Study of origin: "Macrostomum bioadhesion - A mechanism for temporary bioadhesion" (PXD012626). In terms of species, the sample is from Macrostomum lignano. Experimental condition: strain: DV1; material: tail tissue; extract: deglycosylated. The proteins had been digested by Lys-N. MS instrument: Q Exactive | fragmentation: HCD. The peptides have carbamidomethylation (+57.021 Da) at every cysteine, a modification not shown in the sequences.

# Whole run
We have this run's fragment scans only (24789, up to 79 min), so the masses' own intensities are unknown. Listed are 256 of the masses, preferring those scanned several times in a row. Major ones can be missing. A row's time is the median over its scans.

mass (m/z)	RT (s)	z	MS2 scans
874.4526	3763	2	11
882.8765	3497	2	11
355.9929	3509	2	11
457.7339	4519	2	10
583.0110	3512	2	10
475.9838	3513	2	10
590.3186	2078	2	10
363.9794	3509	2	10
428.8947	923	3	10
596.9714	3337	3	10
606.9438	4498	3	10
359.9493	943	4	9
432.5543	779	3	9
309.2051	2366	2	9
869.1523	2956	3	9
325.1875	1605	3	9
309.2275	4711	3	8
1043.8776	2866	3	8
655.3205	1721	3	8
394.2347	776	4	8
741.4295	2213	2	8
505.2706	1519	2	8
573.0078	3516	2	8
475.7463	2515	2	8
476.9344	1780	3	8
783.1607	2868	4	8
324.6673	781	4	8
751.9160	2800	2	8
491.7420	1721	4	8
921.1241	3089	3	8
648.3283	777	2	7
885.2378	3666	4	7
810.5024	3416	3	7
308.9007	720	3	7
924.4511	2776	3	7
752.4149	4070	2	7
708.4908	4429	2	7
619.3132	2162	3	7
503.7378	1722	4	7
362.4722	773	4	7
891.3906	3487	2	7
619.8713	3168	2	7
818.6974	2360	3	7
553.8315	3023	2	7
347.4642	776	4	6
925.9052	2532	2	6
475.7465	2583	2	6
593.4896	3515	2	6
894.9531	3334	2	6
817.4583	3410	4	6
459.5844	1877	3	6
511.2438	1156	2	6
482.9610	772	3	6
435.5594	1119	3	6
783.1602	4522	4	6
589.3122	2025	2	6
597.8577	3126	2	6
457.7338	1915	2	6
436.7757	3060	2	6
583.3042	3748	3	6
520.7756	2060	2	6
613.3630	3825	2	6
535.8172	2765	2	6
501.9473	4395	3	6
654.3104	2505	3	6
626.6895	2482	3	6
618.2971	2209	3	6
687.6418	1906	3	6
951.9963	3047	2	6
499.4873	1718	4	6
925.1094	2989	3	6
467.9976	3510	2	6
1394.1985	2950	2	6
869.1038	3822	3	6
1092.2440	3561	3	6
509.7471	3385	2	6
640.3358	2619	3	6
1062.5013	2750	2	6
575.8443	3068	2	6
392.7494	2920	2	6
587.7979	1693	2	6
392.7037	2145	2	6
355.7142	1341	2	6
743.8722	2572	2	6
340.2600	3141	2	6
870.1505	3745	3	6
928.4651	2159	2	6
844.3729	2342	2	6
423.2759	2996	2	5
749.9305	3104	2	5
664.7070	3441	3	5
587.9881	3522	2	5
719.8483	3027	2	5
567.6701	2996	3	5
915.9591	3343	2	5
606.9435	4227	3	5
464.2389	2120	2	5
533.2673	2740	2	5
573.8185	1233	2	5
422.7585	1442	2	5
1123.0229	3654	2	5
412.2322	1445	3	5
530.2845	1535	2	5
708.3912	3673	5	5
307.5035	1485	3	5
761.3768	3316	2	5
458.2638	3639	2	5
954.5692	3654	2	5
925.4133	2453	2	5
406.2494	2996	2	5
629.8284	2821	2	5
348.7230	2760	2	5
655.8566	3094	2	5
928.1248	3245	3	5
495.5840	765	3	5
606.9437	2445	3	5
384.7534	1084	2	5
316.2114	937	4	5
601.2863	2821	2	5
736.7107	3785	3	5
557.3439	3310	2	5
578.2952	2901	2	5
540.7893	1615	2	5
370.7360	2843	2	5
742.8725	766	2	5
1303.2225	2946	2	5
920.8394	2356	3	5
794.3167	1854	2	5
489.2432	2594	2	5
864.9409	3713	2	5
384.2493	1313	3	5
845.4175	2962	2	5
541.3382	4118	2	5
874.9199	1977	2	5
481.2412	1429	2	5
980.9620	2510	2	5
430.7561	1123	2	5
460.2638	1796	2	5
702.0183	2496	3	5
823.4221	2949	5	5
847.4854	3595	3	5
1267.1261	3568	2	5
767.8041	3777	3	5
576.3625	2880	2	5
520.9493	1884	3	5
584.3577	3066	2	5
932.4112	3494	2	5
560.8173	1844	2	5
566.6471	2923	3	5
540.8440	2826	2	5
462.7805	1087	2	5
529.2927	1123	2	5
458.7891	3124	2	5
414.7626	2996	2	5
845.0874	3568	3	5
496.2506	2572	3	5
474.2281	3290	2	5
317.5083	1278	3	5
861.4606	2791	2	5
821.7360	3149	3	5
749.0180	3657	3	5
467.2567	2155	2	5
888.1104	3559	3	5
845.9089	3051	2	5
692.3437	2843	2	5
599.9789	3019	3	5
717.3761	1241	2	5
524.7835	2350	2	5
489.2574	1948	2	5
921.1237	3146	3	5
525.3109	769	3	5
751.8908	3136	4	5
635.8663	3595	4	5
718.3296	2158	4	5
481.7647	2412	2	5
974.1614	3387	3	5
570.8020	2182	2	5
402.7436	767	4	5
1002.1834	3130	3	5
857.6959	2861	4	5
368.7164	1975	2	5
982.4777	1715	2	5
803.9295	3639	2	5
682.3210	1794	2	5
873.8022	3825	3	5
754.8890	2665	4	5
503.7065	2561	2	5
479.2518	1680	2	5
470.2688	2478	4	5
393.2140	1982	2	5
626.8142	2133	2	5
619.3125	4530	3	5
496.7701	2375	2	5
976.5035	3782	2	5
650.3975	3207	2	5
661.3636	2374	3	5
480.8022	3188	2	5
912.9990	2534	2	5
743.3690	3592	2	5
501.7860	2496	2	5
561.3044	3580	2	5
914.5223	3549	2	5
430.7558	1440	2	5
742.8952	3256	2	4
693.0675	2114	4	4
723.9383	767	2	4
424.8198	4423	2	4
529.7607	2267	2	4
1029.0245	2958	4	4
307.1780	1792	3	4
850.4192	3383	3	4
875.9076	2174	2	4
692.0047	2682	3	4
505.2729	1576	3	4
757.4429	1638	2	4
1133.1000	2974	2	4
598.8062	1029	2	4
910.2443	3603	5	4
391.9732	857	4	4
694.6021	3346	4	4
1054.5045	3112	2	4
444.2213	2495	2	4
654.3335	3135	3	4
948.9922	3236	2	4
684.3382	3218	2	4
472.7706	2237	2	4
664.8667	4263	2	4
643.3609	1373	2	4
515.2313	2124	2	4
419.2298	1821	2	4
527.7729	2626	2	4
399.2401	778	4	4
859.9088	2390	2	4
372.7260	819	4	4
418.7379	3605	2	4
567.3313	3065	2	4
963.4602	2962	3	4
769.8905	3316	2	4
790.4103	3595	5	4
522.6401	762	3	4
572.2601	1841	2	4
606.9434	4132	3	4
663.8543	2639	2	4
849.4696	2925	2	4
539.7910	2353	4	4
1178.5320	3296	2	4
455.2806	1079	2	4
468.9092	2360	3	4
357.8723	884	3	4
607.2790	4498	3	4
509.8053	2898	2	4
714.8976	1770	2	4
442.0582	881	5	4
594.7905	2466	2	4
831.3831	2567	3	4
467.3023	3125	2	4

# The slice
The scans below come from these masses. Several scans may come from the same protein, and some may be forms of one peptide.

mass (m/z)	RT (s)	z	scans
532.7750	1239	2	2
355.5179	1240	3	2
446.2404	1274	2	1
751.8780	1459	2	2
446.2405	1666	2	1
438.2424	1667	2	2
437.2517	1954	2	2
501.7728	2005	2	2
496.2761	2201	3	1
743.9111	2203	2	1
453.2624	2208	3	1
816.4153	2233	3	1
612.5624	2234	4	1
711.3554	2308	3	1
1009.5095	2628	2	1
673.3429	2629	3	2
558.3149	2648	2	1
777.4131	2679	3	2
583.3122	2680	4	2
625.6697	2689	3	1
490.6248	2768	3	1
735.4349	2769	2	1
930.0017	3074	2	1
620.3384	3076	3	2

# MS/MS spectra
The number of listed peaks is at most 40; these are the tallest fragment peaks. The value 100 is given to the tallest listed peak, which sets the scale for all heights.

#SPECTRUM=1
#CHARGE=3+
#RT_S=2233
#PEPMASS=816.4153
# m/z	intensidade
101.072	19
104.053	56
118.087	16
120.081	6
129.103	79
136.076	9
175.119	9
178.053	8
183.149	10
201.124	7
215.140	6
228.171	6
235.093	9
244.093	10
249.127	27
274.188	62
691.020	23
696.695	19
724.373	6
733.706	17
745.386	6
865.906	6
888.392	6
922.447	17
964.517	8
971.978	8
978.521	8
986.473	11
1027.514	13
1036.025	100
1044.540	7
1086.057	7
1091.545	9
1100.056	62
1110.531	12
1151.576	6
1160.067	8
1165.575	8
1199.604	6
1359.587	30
Likeliest peptide: KVLESRQNEDEARLSSLDQMV, probability 90%
Ion assignments: imm(Q) 101.072 | imm(M) 104.053 | y1 118.087 | int LS 201.124 | b2 228.171 | int NE 244.093 | y2 249.127 | b17 2+ 978.521 | b18-NH3 2+ 1027.514 | b18 2+ 1036.025 | b19-NH3 2+ 1091.545 | b19 2+ 1100.056 | y19 2+ 1110.531 | y20 2+ 1160.067 | b20 2+ 1165.575 | b10 1199.604

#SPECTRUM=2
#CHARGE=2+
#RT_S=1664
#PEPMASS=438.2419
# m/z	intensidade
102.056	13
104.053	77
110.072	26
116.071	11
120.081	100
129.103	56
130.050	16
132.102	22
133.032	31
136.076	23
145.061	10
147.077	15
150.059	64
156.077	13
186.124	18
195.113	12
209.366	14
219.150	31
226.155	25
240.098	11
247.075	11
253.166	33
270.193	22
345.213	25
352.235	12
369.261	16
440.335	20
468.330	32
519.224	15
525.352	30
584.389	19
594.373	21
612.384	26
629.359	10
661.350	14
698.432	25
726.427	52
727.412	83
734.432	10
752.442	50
Likeliest peptide: LRVVGSNM, probability 99%
Ion assignments: imm(M) 104.053 | y1 150.059 | b4-NH3 2+ 226.155 | y2-NH3 247.075 | b2-NH3 253.166 | b2 270.193 | b3-NH3 352.235 | b3 369.261 | a4 440.335 | b4 468.330 | b5 525.352 | a6 584.389 | b6-H2O 594.373 | b6 612.384 | a7 698.432 | b7 726.427

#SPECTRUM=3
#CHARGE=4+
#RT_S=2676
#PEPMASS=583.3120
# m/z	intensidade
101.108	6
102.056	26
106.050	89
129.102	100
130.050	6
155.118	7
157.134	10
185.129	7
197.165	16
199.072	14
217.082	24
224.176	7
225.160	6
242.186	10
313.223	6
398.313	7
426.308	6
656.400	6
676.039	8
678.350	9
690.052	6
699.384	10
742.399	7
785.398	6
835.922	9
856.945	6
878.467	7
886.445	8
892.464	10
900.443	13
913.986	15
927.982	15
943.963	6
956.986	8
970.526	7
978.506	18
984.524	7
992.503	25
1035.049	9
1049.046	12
Likeliest peptide: KLAITEVDLERAESRLEAAES, probability 90%
Ion assignments: a1 101.108 | imm(E) 102.056 | y1 106.050 | y2-H2O 217.082 | b2-H2O 224.176 | b2-NH3 225.160 | b2 242.186 | b3 313.223 | a4 398.313 | b4 426.308 | b6 656.400 | b19 3+ 699.384 | b20 3+ 742.399 | y17-H2O 2+ 943.963

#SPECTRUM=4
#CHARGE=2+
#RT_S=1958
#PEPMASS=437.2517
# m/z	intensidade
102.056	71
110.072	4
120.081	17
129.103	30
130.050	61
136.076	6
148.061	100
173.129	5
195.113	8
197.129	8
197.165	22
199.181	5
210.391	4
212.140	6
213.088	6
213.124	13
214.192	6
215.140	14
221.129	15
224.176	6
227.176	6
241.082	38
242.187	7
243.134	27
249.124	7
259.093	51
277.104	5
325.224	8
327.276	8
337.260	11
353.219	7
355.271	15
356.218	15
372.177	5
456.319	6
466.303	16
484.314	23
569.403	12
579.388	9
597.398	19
Likeliest peptide: KLIEIEE, probability 50%; KILELEE, probability 50%
Mass alone cannot separate the I and L versions.
Ion assignments (top candidate): imm(E) 102.056 | y1-H2O 130.050 | y1 148.061 | int LI-CO 199.181 | a2 214.192 | int IE-CO 215.140 | b2-H2O 224.176 | int LI 227.176 | b2 242.187 | int IE 243.134 | y2-H2O 259.093 | y2 277.104 | a3 327.276 | b3-H2O 337.260 | b3 355.271 | int LIE 356.218 | y3-H2O 372.177 | a4 456.319 | b4-H2O 466.303 | b4 484.314 | a5 569.403 | b5-H2O 579.388 | b5 597.398

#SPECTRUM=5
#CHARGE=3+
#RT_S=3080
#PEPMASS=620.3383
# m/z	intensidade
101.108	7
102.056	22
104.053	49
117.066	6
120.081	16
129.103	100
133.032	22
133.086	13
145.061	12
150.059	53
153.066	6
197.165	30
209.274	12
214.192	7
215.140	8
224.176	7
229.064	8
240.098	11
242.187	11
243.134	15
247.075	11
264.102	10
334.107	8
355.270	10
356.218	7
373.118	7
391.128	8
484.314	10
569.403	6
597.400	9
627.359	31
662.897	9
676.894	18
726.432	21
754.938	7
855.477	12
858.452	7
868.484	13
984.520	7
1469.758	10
Likeliest peptide: KILELEEELRVVGSNM, probability 99%
Ion assignments: a1 101.108 | imm(E) 102.056 | imm(M) 104.053 | int GS-CO 117.066 | int GS 145.061 | y1 150.059 | a2 214.192 | int LE-CO 215.140 | b2-H2O 224.176 | b2 242.187 | int LE 243.134 | y2-NH3 247.075 | y2 264.102 | y3-NH3 334.107 | b3 355.270 | int ILE 356.218 | y4-NH3 391.128 | b4 484.314 | a5 569.403 | b5 597.400 | b10 2+ 627.359 | b11 2+ 676.894 | b13 2+ 754.938 | b7 855.477 | y8-NH3 858.452 | b8 984.520

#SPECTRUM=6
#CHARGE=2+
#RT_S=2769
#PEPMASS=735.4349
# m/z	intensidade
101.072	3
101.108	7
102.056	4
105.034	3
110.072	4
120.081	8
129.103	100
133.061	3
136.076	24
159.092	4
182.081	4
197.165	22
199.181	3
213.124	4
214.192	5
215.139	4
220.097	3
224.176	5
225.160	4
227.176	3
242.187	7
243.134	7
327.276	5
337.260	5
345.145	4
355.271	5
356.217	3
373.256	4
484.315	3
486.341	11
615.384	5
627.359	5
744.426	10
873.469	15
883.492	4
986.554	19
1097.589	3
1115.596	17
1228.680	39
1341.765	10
Relative to scan 5, this peptide measures about 389.14 Da lighter. Recurring here: scan 5's b2, b3, b4 and b10 2+.
Likeliest peptide: KILELEEELRVV, probability 99%
Ion assignments: a1 101.108 | imm(E) 102.056 | int IL-CO 199.181 | a2 214.192 | int LE-CO 215.139 | b2-H2O 224.176 | b2-NH3 225.160 | int IL 227.176 | b2 242.187 | int LE 243.134 | a3 327.276 | b3-H2O 337.260 | b3 355.271 | int ILE 356.217 | y3 373.256 | b4 484.315 | y4 486.341 | y5 615.384 | b10 2+ 627.359 | y6 744.426 | y7 873.469 | y8 986.554 | y9 1115.596 | y10 1228.680 | y11 1341.765

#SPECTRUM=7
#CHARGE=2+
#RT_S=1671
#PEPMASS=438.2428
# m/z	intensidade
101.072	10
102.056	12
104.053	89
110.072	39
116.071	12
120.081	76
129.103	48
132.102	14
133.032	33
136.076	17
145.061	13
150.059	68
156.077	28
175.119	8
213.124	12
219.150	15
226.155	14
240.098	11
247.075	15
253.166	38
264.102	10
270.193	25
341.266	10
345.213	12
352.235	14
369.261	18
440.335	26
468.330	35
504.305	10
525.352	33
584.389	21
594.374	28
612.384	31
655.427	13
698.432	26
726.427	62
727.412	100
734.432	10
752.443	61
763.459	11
Same precursor as scan 2 and at about the same time. Shared peaks include scan 2's b2, b3, b4, b5, b6, b7 and y1.
Likeliest peptide: LRVVGSNM, probability 99%
Ion assignments: imm(M) 104.053 | int GS 145.061 | y1 150.059 | b4-NH3 2+ 226.155 | y2-NH3 247.075 | b2-NH3 253.166 | y2 264.102 | b2 270.193 | a3 341.266 | b3-NH3 352.235 | b3 369.261 | a4 440.335 | b4 468.330 | b5 525.352 | a6 584.389 | b6-H2O 594.374 | b6 612.384 | a7 698.432 | b7 726.427

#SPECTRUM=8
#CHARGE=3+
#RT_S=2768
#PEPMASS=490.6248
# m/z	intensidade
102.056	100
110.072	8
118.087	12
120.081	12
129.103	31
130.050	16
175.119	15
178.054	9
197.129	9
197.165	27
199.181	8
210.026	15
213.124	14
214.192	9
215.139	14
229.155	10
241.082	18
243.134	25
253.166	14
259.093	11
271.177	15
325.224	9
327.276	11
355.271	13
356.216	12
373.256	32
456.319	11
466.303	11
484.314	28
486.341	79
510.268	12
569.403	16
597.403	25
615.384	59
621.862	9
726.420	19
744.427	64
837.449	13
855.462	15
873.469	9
Same neutral mass as scan 6, in a different charge state and at about the same time. Recurring here: that scan's b3, b4, y3, y4, y5, y6 and y7.
Likeliest peptide: KILELEEELRVV, probability 99%
Ion assignments: imm(E) 102.056 | y1 118.087 | a2 214.192 | int LE-CO 215.139 | int EE-H2O 241.082 | int LE 243.134 | int EE 259.093 | a3 327.276 | b3 355.271 | int ILE 356.216 | y3 373.256 | a4 456.319 | b4-H2O 466.303 | b4 484.314 | y4 486.341 | a5 569.403 | b5 597.403 | y5 615.384 | y6-H2O 726.420 | y6 744.427 | y7-H2O 855.462 | y7 873.469

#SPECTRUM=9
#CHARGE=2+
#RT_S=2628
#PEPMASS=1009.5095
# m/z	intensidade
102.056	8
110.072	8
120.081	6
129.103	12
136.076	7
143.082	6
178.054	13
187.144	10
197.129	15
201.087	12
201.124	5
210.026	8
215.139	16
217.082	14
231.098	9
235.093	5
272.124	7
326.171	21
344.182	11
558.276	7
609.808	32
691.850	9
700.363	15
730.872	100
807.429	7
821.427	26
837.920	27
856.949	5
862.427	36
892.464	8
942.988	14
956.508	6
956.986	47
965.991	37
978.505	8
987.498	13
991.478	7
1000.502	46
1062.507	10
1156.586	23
Likeliest peptide: ITEVDLERAESRLEAAES, probability 99%
Ion assignments: imm(E) 102.056 | int AA 143.082 | a2 187.144 | b2-H2O 197.129 | int AE 201.087 | b2 215.139 | y2-H2O 217.082 | int TE 231.098 | y2 235.093 | int EAA 272.124 | b3-H2O 326.171 | b3 344.182 | b5 558.276 | y11 2+ 609.808 | b12-NH3 2+ 691.850 | b12 2+ 700.363 | y13 2+ 730.872 | b14 2+ 821.427 | y15 2+ 837.920 | b15 2+ 856.949 | y8 862.427 | b16 2+ 892.464 | b8 956.508 | b17 2+ 956.986 | y9 991.478 | precursor-H2O 2+ 1000.502 | y10 1062.507 | b10 1156.586

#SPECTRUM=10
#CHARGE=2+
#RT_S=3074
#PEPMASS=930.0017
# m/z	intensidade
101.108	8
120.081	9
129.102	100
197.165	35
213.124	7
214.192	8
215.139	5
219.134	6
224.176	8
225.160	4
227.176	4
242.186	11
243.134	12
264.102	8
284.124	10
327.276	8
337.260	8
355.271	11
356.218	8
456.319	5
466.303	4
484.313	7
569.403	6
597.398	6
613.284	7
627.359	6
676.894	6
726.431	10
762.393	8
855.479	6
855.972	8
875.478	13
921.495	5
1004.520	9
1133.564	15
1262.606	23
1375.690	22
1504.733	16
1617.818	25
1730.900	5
The same neutral mass as scan 5, at another charge and at about the same time. The peaks in common include that scan's b2, b3, b4, b5, b7, b10 2+, b11 2+ and y2.
Likeliest peptide: KILELEEELRVVGSNM, probability 99%
Ion assignments: a1 101.108 | a2 214.192 | int LE-CO 215.139 | b2-H2O 224.176 | b2-NH3 225.160 | int IL 227.176 | b2 242.186 | int LE 243.134 | y2 264.102 | a3 327.276 | b3-H2O 337.260 | b3 355.271 | int ILE 356.218 | a4 456.319 | b4-H2O 466.303 | b4 484.313 | a5 569.403 | b5 597.398 | b10 2+ 627.359 | b11 2+ 676.894 | y7 762.393 | b7 855.479 | y8 875.478 | precursor-NH3 2+ 921.495 | y9 1004.520 | y10 1133.564 | y11 1262.606 | y12 1375.690 | y13 1504.733 | y14 1617.818 | y15 1730.900

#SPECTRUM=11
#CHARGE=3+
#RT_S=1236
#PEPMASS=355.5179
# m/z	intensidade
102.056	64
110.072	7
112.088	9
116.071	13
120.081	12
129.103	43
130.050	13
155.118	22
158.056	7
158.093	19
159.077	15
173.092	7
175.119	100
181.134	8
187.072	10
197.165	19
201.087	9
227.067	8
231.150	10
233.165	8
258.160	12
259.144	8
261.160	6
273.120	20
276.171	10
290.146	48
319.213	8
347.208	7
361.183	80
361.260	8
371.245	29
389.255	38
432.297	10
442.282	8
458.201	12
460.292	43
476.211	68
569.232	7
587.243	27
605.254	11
Likeliest peptide: KFIAEDADR, probability 99%
Ion assignments: imm(E) 102.056 | imm(R-NH3) 112.088 | imm(F) 120.081 | y1-NH3 158.093 | int DA-CO 159.077 | int AE-CO 173.092 | y1 175.119 | int DA 187.072 | int AE 201.087 | int FI-CO 233.165 | b2-H2O 258.160 | b2-NH3 259.144 | int FI 261.160 | y2-NH3 273.120 | b2 276.171 | y2 290.146 | y3 361.183 | a3 361.260 | b3-H2O 371.245 | b3 389.255 | a4 432.297 | b4-H2O 442.282 | y4-H2O 458.201 | b4 460.292 | y4 476.211 | y5-H2O 587.243 | y5 605.254

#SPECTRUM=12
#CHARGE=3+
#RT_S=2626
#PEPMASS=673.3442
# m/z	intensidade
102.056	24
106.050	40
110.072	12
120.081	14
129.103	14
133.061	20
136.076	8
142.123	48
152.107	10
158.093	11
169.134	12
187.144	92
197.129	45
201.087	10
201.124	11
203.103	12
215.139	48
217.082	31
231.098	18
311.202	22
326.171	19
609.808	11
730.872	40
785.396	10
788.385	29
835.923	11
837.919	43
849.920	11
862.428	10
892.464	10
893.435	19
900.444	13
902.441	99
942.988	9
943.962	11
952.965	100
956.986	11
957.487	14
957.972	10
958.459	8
Same neutral mass as scan 9, in a different charge state and at about the same time. Shared peaks include that scan's b2, b16 2+, b17 2+, y8, y11 2+, y13 2+ and y15 2+.
Likeliest peptide: ITEVDLERAESRLEAAES, probability 99%
Ion assignments: imm(E) 102.056 | y1 106.050 | a2 187.144 | b2-H2O 197.129 | int AE 201.087 | int TE-CO 203.103 | b2 215.139 | y2-H2O 217.082 | int TE 231.098 | b3-H2O 326.171 | y11 2+ 609.808 | y13 2+ 730.872 | y14 2+ 788.385 | y15 2+ 837.919 | y8 862.428 | b16 2+ 892.464 | y16-H2O 2+ 893.435 | y16 2+ 902.441 | y17-H2O 2+ 943.962 | y17 2+ 952.965 | b17 2+ 956.986 | b17 2+ 13C 957.487

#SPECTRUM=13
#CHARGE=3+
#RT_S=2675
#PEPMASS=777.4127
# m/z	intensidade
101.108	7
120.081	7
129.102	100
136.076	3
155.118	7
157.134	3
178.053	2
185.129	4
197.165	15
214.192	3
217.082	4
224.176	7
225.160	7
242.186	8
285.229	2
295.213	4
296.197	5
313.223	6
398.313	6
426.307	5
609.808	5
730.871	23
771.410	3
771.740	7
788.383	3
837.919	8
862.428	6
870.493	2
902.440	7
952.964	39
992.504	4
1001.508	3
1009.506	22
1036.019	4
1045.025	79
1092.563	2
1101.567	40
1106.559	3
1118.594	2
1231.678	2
The same neutral mass as scan 3, at another charge and at about the same time. Recurring here: scan 3's b2, b3 and b4.
Likeliest peptide: KLAITEVDLERAESRLEAAES, probability 99%
Ion assignments: a1 101.108 | int LA-CO 157.134 | int LA 185.129 | a2 214.192 | y2-H2O 217.082 | b2-H2O 224.176 | b2-NH3 225.160 | b2 242.186 | a3 285.229 | b3-H2O 295.213 | b3-NH3 296.197 | b3 313.223 | a4 398.313 | b4 426.307 | y11 2+ 609.808 | y13 2+ 730.871 | precursor-H2O 3+ 771.410 | precursor-NH3 3+ 771.740 | y14 2+ 788.383 | y15 2+ 837.919 | y8 862.428 | b8 870.493 | y16 2+ 902.440 | y17 2+ 952.964 | y18 2+ 1009.506 | y19-H2O 2+ 1036.019 | y19 2+ 1045.025 | y20-H2O 2+ 1092.563 | y20 2+ 1101.567

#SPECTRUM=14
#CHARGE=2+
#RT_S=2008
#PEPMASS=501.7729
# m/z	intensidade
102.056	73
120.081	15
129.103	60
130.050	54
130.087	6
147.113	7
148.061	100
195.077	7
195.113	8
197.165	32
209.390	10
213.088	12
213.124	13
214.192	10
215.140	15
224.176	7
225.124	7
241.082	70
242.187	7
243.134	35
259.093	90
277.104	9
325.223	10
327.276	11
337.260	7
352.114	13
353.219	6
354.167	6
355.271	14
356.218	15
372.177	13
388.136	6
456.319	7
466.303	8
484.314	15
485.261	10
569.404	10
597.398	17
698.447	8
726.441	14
Compared with scan 8, this peptide measures about 467.32 Da lighter. Shared peaks include that scan's b3, b4 and b5. Moved by the same mass: scan 8's y5 to 148.061 (y1 here), y6 to 277.104 (y2 here).
Likeliest peptide: KILELEEE, probability 99%
Ion assignments: imm(E) 102.056 | y1-H2O 130.050 | y1 148.061 | a2 214.192 | int LE-CO 215.140 | b2-H2O 224.176 | int LE-H2O 225.124 | b2 242.187 | int LE 243.134 | y2-H2O 259.093 | y2 277.104 | a3 327.276 | b3-H2O 337.260 | int ELE-H2O 354.167 | b3 355.271 | int ILE 356.218 | int ELE 372.177 | y3-H2O 388.136 | a4 456.319 | b4-H2O 466.303 | b4 484.314 | int LELE 485.261 | a5 569.404 | b5 597.398 | a6 698.447 | b6 726.441

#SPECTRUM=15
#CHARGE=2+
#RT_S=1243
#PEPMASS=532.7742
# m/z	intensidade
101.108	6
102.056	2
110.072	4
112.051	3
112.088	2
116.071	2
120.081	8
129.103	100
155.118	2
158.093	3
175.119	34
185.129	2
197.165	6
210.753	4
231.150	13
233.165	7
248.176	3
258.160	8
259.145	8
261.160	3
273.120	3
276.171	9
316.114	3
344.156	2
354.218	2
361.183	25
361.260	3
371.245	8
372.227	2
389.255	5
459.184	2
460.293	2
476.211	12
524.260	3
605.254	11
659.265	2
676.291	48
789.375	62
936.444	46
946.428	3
The same neutral mass as scan 11, at another charge and at about the same time. Recurring here: scan 11's b2, b3, b4, y1, y3, y4 and y5.
Likeliest peptide: KFIAEDADR, probability 99%
Ion assignments: a1 101.108 | imm(E) 102.056 | imm(R-NH3) 112.088 | imm(F) 120.081 | y1-NH3 158.093 | y1 175.119 | int IA 185.129 | int FI-CO 233.165 | a2 248.176 | b2-H2O 258.160 | b2-NH3 259.145 | int FI 261.160 | y2-NH3 273.120 | b2 276.171 | int AED 316.114 | y3-NH3 344.156 | y3 361.183 | a3 361.260 | b3-H2O 371.245 | b3-NH3 372.227 | b3 389.255 | y4-NH3 459.184 | b4 460.293 | y4 476.211 | precursor-NH3 2+ 524.260 | y5 605.254 | y6-NH3 659.265 | y6 676.291 | y7 789.375 | y8 936.444

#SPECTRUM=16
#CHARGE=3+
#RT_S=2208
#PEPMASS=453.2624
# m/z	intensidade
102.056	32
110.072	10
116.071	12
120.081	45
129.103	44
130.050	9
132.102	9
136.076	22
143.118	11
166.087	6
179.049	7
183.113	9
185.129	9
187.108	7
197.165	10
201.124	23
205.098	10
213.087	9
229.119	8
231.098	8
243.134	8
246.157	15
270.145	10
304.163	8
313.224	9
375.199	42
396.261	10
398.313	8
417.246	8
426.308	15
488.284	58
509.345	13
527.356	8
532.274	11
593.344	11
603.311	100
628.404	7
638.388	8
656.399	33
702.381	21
Relative to scan 3, the neutral mass is about 972.45 Da lighter. The peaks in common include that scan's b3, b4 and b6.
Likeliest peptide: KLAITEVDLERA, probability 99%
Ion assignments: imm(E) 102.056 | int LA 185.129 | int EV-CO 201.124 | int TE-H2O 213.087 | int EV 229.119 | int TE 231.098 | int LE 243.134 | y2 246.157 | b3 313.224 | y3 375.199 | a4 398.313 | b4 426.308 | y4 488.284 | b5-H2O 509.345 | b5 527.356 | y5 603.311 | a6 628.404 | b6-H2O 638.388 | b6 656.399 | y6 702.381

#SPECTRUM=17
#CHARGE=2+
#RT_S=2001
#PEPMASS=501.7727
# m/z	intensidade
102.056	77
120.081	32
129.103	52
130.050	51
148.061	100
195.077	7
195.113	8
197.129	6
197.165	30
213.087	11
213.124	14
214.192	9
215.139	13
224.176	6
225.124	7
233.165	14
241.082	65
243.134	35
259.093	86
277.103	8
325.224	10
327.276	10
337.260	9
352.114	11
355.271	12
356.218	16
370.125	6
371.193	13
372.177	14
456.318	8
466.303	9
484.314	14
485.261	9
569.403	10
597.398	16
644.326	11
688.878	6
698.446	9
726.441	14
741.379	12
Same precursor as scan 14 and at about the same time. Shared peaks include that scan's b3, b4, b5, b6, y1 and y2.
Likeliest peptide: KILELEEE, probability 99%
Ion assignments: imm(E) 102.056 | y1-H2O 130.050 | y1 148.061 | a2 214.192 | int LE-CO 215.139 | b2-H2O 224.176 | int LE-H2O 225.124 | int LE 243.134 | y2-H2O 259.093 | y2 277.103 | a3 327.276 | b3-H2O 337.260 | b3 355.271 | int ILE 356.218 | int ELE 372.177 | a4 456.318 | b4-H2O 466.303 | b4 484.314 | int LELE 485.261 | a5 569.403 | b5 597.398 | a6 698.446 | b6 726.441

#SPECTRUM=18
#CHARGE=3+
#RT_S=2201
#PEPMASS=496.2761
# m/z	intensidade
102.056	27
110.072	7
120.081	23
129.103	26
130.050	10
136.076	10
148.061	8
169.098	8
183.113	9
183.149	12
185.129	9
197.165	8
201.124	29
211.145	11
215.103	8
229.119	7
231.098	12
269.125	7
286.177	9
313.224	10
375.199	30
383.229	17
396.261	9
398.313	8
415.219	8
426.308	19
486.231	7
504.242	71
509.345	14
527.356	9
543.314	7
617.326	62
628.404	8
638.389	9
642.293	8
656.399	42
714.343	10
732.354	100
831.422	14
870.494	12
Against scan 16, the neutral mass is about 129.04 Da heavier. The peaks in common include that scan's b3, b4, b5 and b6. Shifted by that mass: scan 16's y2 to 375.199 (y3 here), y3 to 504.242 (y4 here), y4 to 617.326 (y5 here), y5 to 732.354 (y6 here), y6 to 831.422 (y7 here).
Likeliest peptide: KLAITEVDLERAE, probability 99%
Ion assignments: imm(E) 102.056 | y1-H2O 130.050 | y1 148.061 | int LA 185.129 | int EV-CO 201.124 | int VD 215.103 | int EV 229.119 | int TE 231.098 | int AIT 286.177 | b3 313.224 | y3 375.199 | a4 398.313 | int AITE 415.219 | b4 426.308 | y4-H2O 486.231 | y4 504.242 | b5-H2O 509.345 | b5 527.356 | y5 617.326 | a6 628.404 | b6-H2O 638.389 | b6 656.399 | y6-H2O 714.343 | y6 732.354 | y7 831.422 | b8 870.494

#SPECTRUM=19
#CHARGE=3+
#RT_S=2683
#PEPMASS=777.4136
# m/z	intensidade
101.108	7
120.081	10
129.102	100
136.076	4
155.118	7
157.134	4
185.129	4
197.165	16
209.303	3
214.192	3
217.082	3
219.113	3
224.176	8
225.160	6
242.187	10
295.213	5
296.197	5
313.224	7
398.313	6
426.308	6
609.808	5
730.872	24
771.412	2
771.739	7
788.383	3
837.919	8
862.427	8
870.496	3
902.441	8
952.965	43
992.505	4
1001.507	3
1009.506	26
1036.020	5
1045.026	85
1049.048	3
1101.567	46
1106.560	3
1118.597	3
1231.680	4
Same neutral mass as scan 3, at another charge and at about the same time. Shared peaks include that scan's b2, b3 and b4.
Likeliest peptide: KLAITEVDLERAESRLEAAES, probability 99%
Ion assignments: a1 101.108 | int LA-CO 157.134 | int LA 185.129 | a2 214.192 | y2-H2O 217.082 | b2-H2O 224.176 | b2-NH3 225.160 | b2 242.187 | b3-H2O 295.213 | b3-NH3 296.197 | b3 313.224 | a4 398.313 | b4 426.308 | y11 2+ 609.808 | y13 2+ 730.872 | precursor-H2O 3+ 771.412 | precursor-NH3 3+ 771.739 | y14 2+ 788.383 | y15 2+ 837.919 | y8 862.427 | b8 870.496 | y16 2+ 902.441 | y17 2+ 952.965 | y18 2+ 1009.506 | y19-H2O 2+ 1036.020 | y19 2+ 1045.026 | y20 2+ 1101.567

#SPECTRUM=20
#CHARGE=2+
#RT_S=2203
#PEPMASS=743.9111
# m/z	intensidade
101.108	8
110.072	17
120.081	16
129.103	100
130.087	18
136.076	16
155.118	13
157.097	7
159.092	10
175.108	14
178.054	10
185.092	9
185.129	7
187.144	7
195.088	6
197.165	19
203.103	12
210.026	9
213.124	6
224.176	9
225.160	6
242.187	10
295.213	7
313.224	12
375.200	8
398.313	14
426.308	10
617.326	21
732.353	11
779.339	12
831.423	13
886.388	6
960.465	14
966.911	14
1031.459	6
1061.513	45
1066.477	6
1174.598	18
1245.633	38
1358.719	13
Same neutral mass as scan 18, in a different charge state and at about the same time. Shared peaks include scan 18's b3, b4, y3, y5, y6 and y7.
Likeliest peptide: KLAITEVDLERAE, probability 99%
Ion assignments: a1 101.108 | int LA 185.129 | b2-H2O 224.176 | b2-NH3 225.160 | b2 242.187 | b3-H2O 295.213 | b3 313.224 | y3 375.200 | a4 398.313 | b4 426.308 | y5 617.326 | y6 732.353 | y7 831.423 | y8 960.465 | y9 1061.513 | y10 1174.598 | y11 1245.633 | y12 1358.719

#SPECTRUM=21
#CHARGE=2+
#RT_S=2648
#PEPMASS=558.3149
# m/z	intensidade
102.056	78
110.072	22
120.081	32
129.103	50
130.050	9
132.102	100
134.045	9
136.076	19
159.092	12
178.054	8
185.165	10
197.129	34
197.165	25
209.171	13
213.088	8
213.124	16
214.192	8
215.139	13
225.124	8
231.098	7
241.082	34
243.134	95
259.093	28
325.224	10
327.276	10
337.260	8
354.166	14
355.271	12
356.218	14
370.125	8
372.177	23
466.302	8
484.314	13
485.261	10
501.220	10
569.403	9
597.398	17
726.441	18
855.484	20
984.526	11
Relative to scan 14, the neutral mass is about 113.08 Da heavier. The peaks in common include that scan's b3, b4, b5 and b6.
Likeliest peptide: KILELEEEL, probability 99%
Ion assignments: imm(E) 102.056 | y1 132.102 | a2 214.192 | int EE-CO 231.098 | int EE-H2O 241.082 | y2-H2O 243.134 | int EE 259.093 | a3 327.276 | b3-H2O 337.260 | b3 355.271 | int ILE 356.218 | y3-H2O 372.177 | b4-H2O 466.302 | b4 484.314 | int LELE 485.261 | y4-H2O 501.220 | a5 569.403 | b5 597.398 | b6 726.441 | b7 855.484 | b8 984.526

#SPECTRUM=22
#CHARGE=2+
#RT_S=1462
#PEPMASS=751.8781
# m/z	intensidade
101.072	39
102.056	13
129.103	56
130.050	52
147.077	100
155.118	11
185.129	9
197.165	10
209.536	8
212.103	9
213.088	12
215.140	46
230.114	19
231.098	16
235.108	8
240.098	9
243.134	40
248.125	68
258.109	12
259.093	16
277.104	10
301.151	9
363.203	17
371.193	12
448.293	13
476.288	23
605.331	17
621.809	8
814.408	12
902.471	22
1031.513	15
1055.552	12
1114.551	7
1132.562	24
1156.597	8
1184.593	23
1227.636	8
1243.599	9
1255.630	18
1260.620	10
Likeliest peptide: LEQTEGRLQEATQ, probability 99%
Ion assignments: imm(Q) 101.072 | imm(E) 102.056 | y1-NH3 130.050 | y1 147.077 | a2 215.140 | y2-H2O 230.114 | y2-NH3 231.098 | int EQ-H2O 240.098 | b2 243.134 | y2 248.125 | int EQ 258.109 | y3-H2O 301.151 | b3 371.193 | y11-H2O 2+ 621.809 | b7 814.408 | y8 902.471 | y9 1031.513 | b9 1055.552 | y10-H2O 1114.551 | y10 1132.562 | a10 1156.597 | b10 1184.593 | a11 1227.636 | y11-NH3 1243.599 | b11 1255.630 | y11 1260.620

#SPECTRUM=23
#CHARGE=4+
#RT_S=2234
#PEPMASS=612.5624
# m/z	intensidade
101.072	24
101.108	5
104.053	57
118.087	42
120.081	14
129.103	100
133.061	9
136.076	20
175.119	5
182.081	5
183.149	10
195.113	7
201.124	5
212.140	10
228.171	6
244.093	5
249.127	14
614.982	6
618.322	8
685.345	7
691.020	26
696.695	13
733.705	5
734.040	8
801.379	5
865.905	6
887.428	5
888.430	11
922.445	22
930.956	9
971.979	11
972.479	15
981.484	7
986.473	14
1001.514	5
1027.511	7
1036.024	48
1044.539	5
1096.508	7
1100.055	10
The same neutral mass as scan 1, at another charge and at about the same time. Recurring here: that scan's b2, b18 2+, b19 2+, y1 and y2.
Likeliest peptide: KVLESRQNEDEARLSSLDQMV, probability 90%
Ion assignments: imm(Q) 101.072 | a1 101.108 | imm(M) 104.053 | y1 118.087 | b2 228.171 | y2 249.127 | b16 3+ 614.982 | b18 3+ 691.020 | b19 3+ 733.705 | b19 3+ 13C 734.040 | b18-NH3 2+ 1027.511 | b18 2+ 1036.024 | b19 2+ 1100.055

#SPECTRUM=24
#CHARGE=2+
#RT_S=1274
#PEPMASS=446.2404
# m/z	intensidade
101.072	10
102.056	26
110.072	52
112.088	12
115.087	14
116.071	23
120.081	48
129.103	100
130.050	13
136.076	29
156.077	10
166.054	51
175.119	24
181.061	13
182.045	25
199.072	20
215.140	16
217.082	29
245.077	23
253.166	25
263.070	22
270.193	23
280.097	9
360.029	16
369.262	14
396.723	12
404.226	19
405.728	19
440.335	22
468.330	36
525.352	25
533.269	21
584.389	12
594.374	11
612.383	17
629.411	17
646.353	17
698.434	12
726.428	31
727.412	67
Relative to scan 7, the neutral mass is about 16.00 Da heavier. Recurring here: that scan's b2, b3, b4, b5, b6 and b7. Moved by the same mass: scan 7's y1 to 166.054, y2 to 280.097.
Likeliest peptide: LRVVGSNM[Oxidation], probability 99%
Ion assignments: y1-CH4SO 102.056 | imm(R-NH3) 112.088 | y1 166.054 | b2-NH3 253.166 | y2-NH3 263.070 | b2 270.193 | y2 280.097 | b3 369.262 | a4 440.335 | b4 468.330 | b5 525.352 | a6 584.389 | b6-H2O 594.374 | b6 612.383 | a7 698.434 | b7 726.428

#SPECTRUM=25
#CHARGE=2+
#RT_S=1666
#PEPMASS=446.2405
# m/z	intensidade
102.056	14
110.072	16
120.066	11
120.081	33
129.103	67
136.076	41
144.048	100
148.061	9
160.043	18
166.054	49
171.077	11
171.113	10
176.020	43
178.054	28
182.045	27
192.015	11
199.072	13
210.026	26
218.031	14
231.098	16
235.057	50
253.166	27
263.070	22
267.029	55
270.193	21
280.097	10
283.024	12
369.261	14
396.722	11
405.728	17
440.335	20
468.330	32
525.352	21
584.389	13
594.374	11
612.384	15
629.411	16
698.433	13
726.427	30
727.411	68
The same precursor as scan 24, but 7 min later. Recurring here: that scan's b2, b3, b4, b5, b6, b7, y1 and y2.
Likeliest peptide: LRVVGSNM[Oxidation], probability 99%
Ion assignments: y1-CH4SO 102.056 | y1 166.054 | b2-NH3 253.166 | y2-NH3 263.070 | b2 270.193 | y2 280.097 | b3 369.261 | a4 440.335 | b4 468.330 | b5 525.352 | a6 584.389 | b6-H2O 594.374 | b6 612.384 | a7 698.433 | b7 726.427

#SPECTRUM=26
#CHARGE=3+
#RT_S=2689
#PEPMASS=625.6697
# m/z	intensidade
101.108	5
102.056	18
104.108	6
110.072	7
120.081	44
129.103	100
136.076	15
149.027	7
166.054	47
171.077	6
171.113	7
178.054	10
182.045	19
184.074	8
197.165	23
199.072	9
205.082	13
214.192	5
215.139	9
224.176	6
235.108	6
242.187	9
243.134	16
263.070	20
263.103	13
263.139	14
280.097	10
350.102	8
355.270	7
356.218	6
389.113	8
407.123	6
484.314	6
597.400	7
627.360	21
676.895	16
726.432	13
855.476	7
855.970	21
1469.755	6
Compared with scan 5, the neutral mass is about 15.99 Da heavier. Shared peaks include scan 5's b2, b3, b4, b5, b7, b10 2+ and b11 2+. Shifted by that mass: that scan's y1 to 166.054, y2 to 280.097.
Likeliest peptide: KILELEEELRVVGSNM[Oxidation], probability 99%
Ion assignments: a1 101.108 | imm(E) 102.056 | y1 166.054 | a2 214.192 | b2-H2O 224.176 | b2 242.187 | y2-NH3 263.070 | y2 280.097 | y3-NH3 350.102 | b3 355.270 | int ILE 356.218 | y4-NH3 407.123 | b4 484.314 | b5 597.400 | b10 2+ 627.360 | b11 2+ 676.895 | b7 855.476

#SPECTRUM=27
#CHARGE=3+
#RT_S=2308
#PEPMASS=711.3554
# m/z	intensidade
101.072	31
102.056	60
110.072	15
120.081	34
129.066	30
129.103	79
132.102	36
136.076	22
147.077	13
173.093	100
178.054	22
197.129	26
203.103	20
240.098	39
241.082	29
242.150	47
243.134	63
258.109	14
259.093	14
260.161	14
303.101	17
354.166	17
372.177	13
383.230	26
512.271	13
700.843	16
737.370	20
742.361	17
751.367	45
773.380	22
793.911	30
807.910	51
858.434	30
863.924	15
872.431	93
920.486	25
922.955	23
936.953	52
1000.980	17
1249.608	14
Likeliest peptide: ETRSIADEERVNTLEEQL, probability 90%
Ion assignments: imm(Q) 101.072 | a1 102.056 | y1 132.102 | a2 203.103 | int EQ-H2O 240.098 | int EE-H2O 241.082 | y2-H2O 242.150 | y2-NH3 243.134 | int EQ 258.109 | int EE 259.093 | y2 260.161 | y3-NH3 372.177 | b12 2+ 700.843 | b13-H2O 2+ 742.361 | b13 2+ 751.367 | b7 773.380 | b14 2+ 807.910 | b15-NH3 2+ 863.924 | b15 2+ 872.431 | b16 2+ 936.953 | b17 2+ 1000.980

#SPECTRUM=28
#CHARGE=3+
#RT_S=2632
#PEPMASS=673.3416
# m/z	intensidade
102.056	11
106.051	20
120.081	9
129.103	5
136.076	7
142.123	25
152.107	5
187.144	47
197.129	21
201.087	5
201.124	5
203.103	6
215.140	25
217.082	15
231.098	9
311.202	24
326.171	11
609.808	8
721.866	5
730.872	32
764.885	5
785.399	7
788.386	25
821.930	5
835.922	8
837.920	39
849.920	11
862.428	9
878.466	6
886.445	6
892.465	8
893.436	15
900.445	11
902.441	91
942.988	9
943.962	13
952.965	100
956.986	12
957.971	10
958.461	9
The same neutral mass as scan 9, at another charge and at about the same time. Recurring here: scan 9's b2, b16 2+, b17 2+, y8, y11 2+, y13 2+ and y15 2+.
Likeliest peptide: ITEVDLERAESRLEAAES, probability 99%
Ion assignments: imm(E) 102.056 | y1 106.051 | a2 187.144 | b2-H2O 197.129 | int AE 201.087 | int TE-CO 203.103 | b2 215.140 | y2-H2O 217.082 | int TE 231.098 | b3-H2O 326.171 | y11 2+ 609.808 | y13-H2O 2+ 721.866 | y13 2+ 730.872 | y14 2+ 788.386 | y15 2+ 837.920 | y8 862.428 | b16 2+ 892.465 | y16-H2O 2+ 893.436 | y16 2+ 902.441 | y17-H2O 2+ 943.962 | y17 2+ 952.965 | b17 2+ 956.986

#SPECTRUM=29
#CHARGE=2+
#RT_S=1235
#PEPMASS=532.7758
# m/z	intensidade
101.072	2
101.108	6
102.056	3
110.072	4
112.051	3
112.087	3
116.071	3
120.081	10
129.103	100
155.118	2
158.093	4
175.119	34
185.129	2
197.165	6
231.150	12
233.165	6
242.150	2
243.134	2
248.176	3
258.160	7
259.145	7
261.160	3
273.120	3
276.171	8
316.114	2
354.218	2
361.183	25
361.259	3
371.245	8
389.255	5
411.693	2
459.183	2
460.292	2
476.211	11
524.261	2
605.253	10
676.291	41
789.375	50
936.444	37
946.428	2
Same precursor as scan 15 and at about the same time. Recurring here: that scan's b4, y1, y3, y4, y5, y6, y7 and y8.
Likeliest peptide: KFIAEDADR, probability 99%
Ion assignments: a1 101.108 | imm(E) 102.056 | imm(R-NH3) 112.087 | imm(F) 120.081 | y1-NH3 158.093 | y1 175.119 | int IA 185.129 | int FI-CO 233.165 | a2 248.176 | b2-H2O 258.160 | b2-NH3 259.145 | int FI 261.160 | y2-NH3 273.120 | b2 276.171 | int AED 316.114 | y3 361.183 | a3 361.259 | b3-H2O 371.245 | b3 389.255 | y4-NH3 459.183 | b4 460.292 | y4 476.211 | precursor-NH3 2+ 524.261 | y5 605.253 | y6 676.291 | y7 789.375 | y8 936.444

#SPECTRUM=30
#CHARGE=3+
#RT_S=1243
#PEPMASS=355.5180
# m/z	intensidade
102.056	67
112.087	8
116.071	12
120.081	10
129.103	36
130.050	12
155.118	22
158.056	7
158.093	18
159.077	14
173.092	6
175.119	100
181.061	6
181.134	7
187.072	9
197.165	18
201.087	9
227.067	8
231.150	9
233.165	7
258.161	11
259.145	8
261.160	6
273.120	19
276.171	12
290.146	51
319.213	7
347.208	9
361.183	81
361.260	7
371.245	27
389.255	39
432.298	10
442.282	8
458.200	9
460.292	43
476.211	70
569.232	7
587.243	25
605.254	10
The same precursor as scan 11 and at about the same time. Shared peaks include that scan's b2, b3, b4, y1, y2, y3, y4 and y5.
Likeliest peptide: KFIAEDADR, probability 99%
Ion assignments: imm(E) 102.056 | imm(R-NH3) 112.087 | imm(F) 120.081 | y1-NH3 158.093 | int DA-CO 159.077 | int AE-CO 173.092 | y1 175.119 | int DA 187.072 | int AE 201.087 | int FI-CO 233.165 | b2-H2O 258.161 | b2-NH3 259.145 | int FI 261.160 | y2-NH3 273.120 | b2 276.171 | y2 290.146 | y3 361.183 | a3 361.260 | b3-H2O 371.245 | b3 389.255 | a4 432.298 | b4-H2O 442.282 | y4-H2O 458.200 | b4 460.292 | y4 476.211 | y5-H2O 587.243 | y5 605.254

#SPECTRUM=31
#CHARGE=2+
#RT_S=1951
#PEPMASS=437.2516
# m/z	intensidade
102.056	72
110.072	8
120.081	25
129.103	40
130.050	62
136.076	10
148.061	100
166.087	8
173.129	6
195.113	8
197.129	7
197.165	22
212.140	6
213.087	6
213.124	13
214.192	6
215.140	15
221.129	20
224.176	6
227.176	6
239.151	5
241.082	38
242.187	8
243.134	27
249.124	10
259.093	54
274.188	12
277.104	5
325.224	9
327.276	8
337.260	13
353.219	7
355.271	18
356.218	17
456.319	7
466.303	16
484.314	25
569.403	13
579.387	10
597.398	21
Likeliest peptide: KLIEIEE, probability 50%; KILELEE, probability 50%
Mass alone cannot separate the I and L versions.
Ion assignments (top candidate): imm(E) 102.056 | y1-H2O 130.050 | y1 148.061 | a2 214.192 | int IE-CO 215.140 | b2-H2O 224.176 | int LI 227.176 | b2 242.187 | int IE 243.134 | y2-H2O 259.093 | y2 277.104 | a3 327.276 | b3-H2O 337.260 | b3 355.271 | int LIE 356.218 | a4 456.319 | b4-H2O 466.303 | b4 484.314 | a5 569.403 | b5-H2O 579.387 | b5 597.398

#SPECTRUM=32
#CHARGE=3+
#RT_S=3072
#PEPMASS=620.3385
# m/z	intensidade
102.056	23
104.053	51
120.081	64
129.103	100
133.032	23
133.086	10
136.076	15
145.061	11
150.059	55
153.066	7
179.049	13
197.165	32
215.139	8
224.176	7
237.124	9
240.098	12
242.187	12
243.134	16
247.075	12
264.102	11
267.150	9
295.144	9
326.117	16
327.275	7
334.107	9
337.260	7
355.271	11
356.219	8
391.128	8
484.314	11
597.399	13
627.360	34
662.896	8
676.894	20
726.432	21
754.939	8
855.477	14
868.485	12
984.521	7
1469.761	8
Same precursor as scan 5 and at about the same time. Shared peaks include that scan's b5, b7, b8, b10 2+, b11 2+, b13 2+, y1 and y2.
Likeliest peptide: KILELEEELRVVGSNM, probability 99%
Ion assignments: imm(E) 102.056 | imm(M) 104.053 | int GS 145.061 | y1 150.059 | int LE-CO 215.139 | b2-H2O 224.176 | b2 242.187 | int LE 243.134 | y2-NH3 247.075 | y2 264.102 | a3 327.275 | y3-NH3 334.107 | b3-H2O 337.260 | b3 355.271 | int ILE 356.219 | y4-NH3 391.128 | b4 484.314 | b5 597.399 | b10 2+ 627.360 | b11 2+ 676.894 | b13 2+ 754.939 | b7 855.477 | b8 984.521

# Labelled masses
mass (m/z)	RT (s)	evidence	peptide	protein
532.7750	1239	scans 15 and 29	KFIAEDADR	Tropomyosin (A0A1I8HY95)
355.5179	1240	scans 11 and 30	KFIAEDADR	Tropomyosin (A0A1I8HY95)
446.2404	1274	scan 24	LRVVGSNM[Oxidation]	Tropomyosin (A0A1I8HY95)
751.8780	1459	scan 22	LEQTEGRLQEATQ	Tropomyosin (A0A1I8HY95)
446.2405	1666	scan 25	LRVVGSNM[Oxidation]	Tropomyosin (A0A1I8HY95)
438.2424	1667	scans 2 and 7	LRVVGSNM	Tropomyosin (A0A1I8HY95)
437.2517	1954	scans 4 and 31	KLIEIEE (I or L uncertain)	Tropomyosin (A0A1I8HY95)
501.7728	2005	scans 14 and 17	KILELEEE	Tropomyosin (A0A1I8HY95)
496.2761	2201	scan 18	KLAITEVDLERAE	Tropomyosin (A0A1I8HY95)
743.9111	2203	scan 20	KLAITEVDLERAE	Tropomyosin (A0A1I8HY95)
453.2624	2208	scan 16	KLAITEVDLERA	Tropomyosin (A0A1I8HY95)
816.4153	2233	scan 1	KVLESRQNEDEARLSSLDQMV	Tropomyosin (A0A1I8HY95)
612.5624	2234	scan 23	KVLESRQNEDEARLSSLDQMV	Tropomyosin (A0A1I8HY95)
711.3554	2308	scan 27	ETRSIADEERVNTLEEQL	Tropomyosin (A0A1I8HY95)
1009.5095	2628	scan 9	ITEVDLERAESRLEAAES	Tropomyosin (A0A1I8HY95)
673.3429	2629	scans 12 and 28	ITEVDLERAESRLEAAES	Tropomyosin (A0A1I8HY95)
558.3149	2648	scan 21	KILELEEEL	Tropomyosin (A0A1I8HY95)
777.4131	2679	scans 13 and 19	KLAITEVDLERAESRLEAAES	Tropomyosin (A0A1I8HY95)
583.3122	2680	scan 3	KLAITEVDLERAESRLEAAES	Tropomyosin (A0A1I8HY95)
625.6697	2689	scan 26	KILELEEELRVVGSNM[Oxidation]	Tropomyosin (A0A1I8HY95)
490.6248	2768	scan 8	KILELEEELRVV	Tropomyosin (A0A1I8HY95)
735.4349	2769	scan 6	KILELEEELRVV	Tropomyosin (A0A1I8HY95)
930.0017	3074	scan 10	KILELEEELRVVGSNM	Tropomyosin (A0A1I8HY95)
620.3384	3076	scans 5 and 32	KILELEEELRVVGSNM	Tropomyosin (A0A1I8HY95)

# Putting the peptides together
- Scans 1, 2, 3, 4, 5, 6, 7, 8, 9, 10, 11, 12, 13, 14, 15, 16, 17, 18, 19, 20, 21, 22, 23, 24, 25, 26, 27, 28, 29, 30, 31 and 32: 14 peptides of Tropomyosin (A0A1I8HY95). These scans cover residues 99-111, 128-148, 167-184, 188-196 and 204-240 of its 394 residues.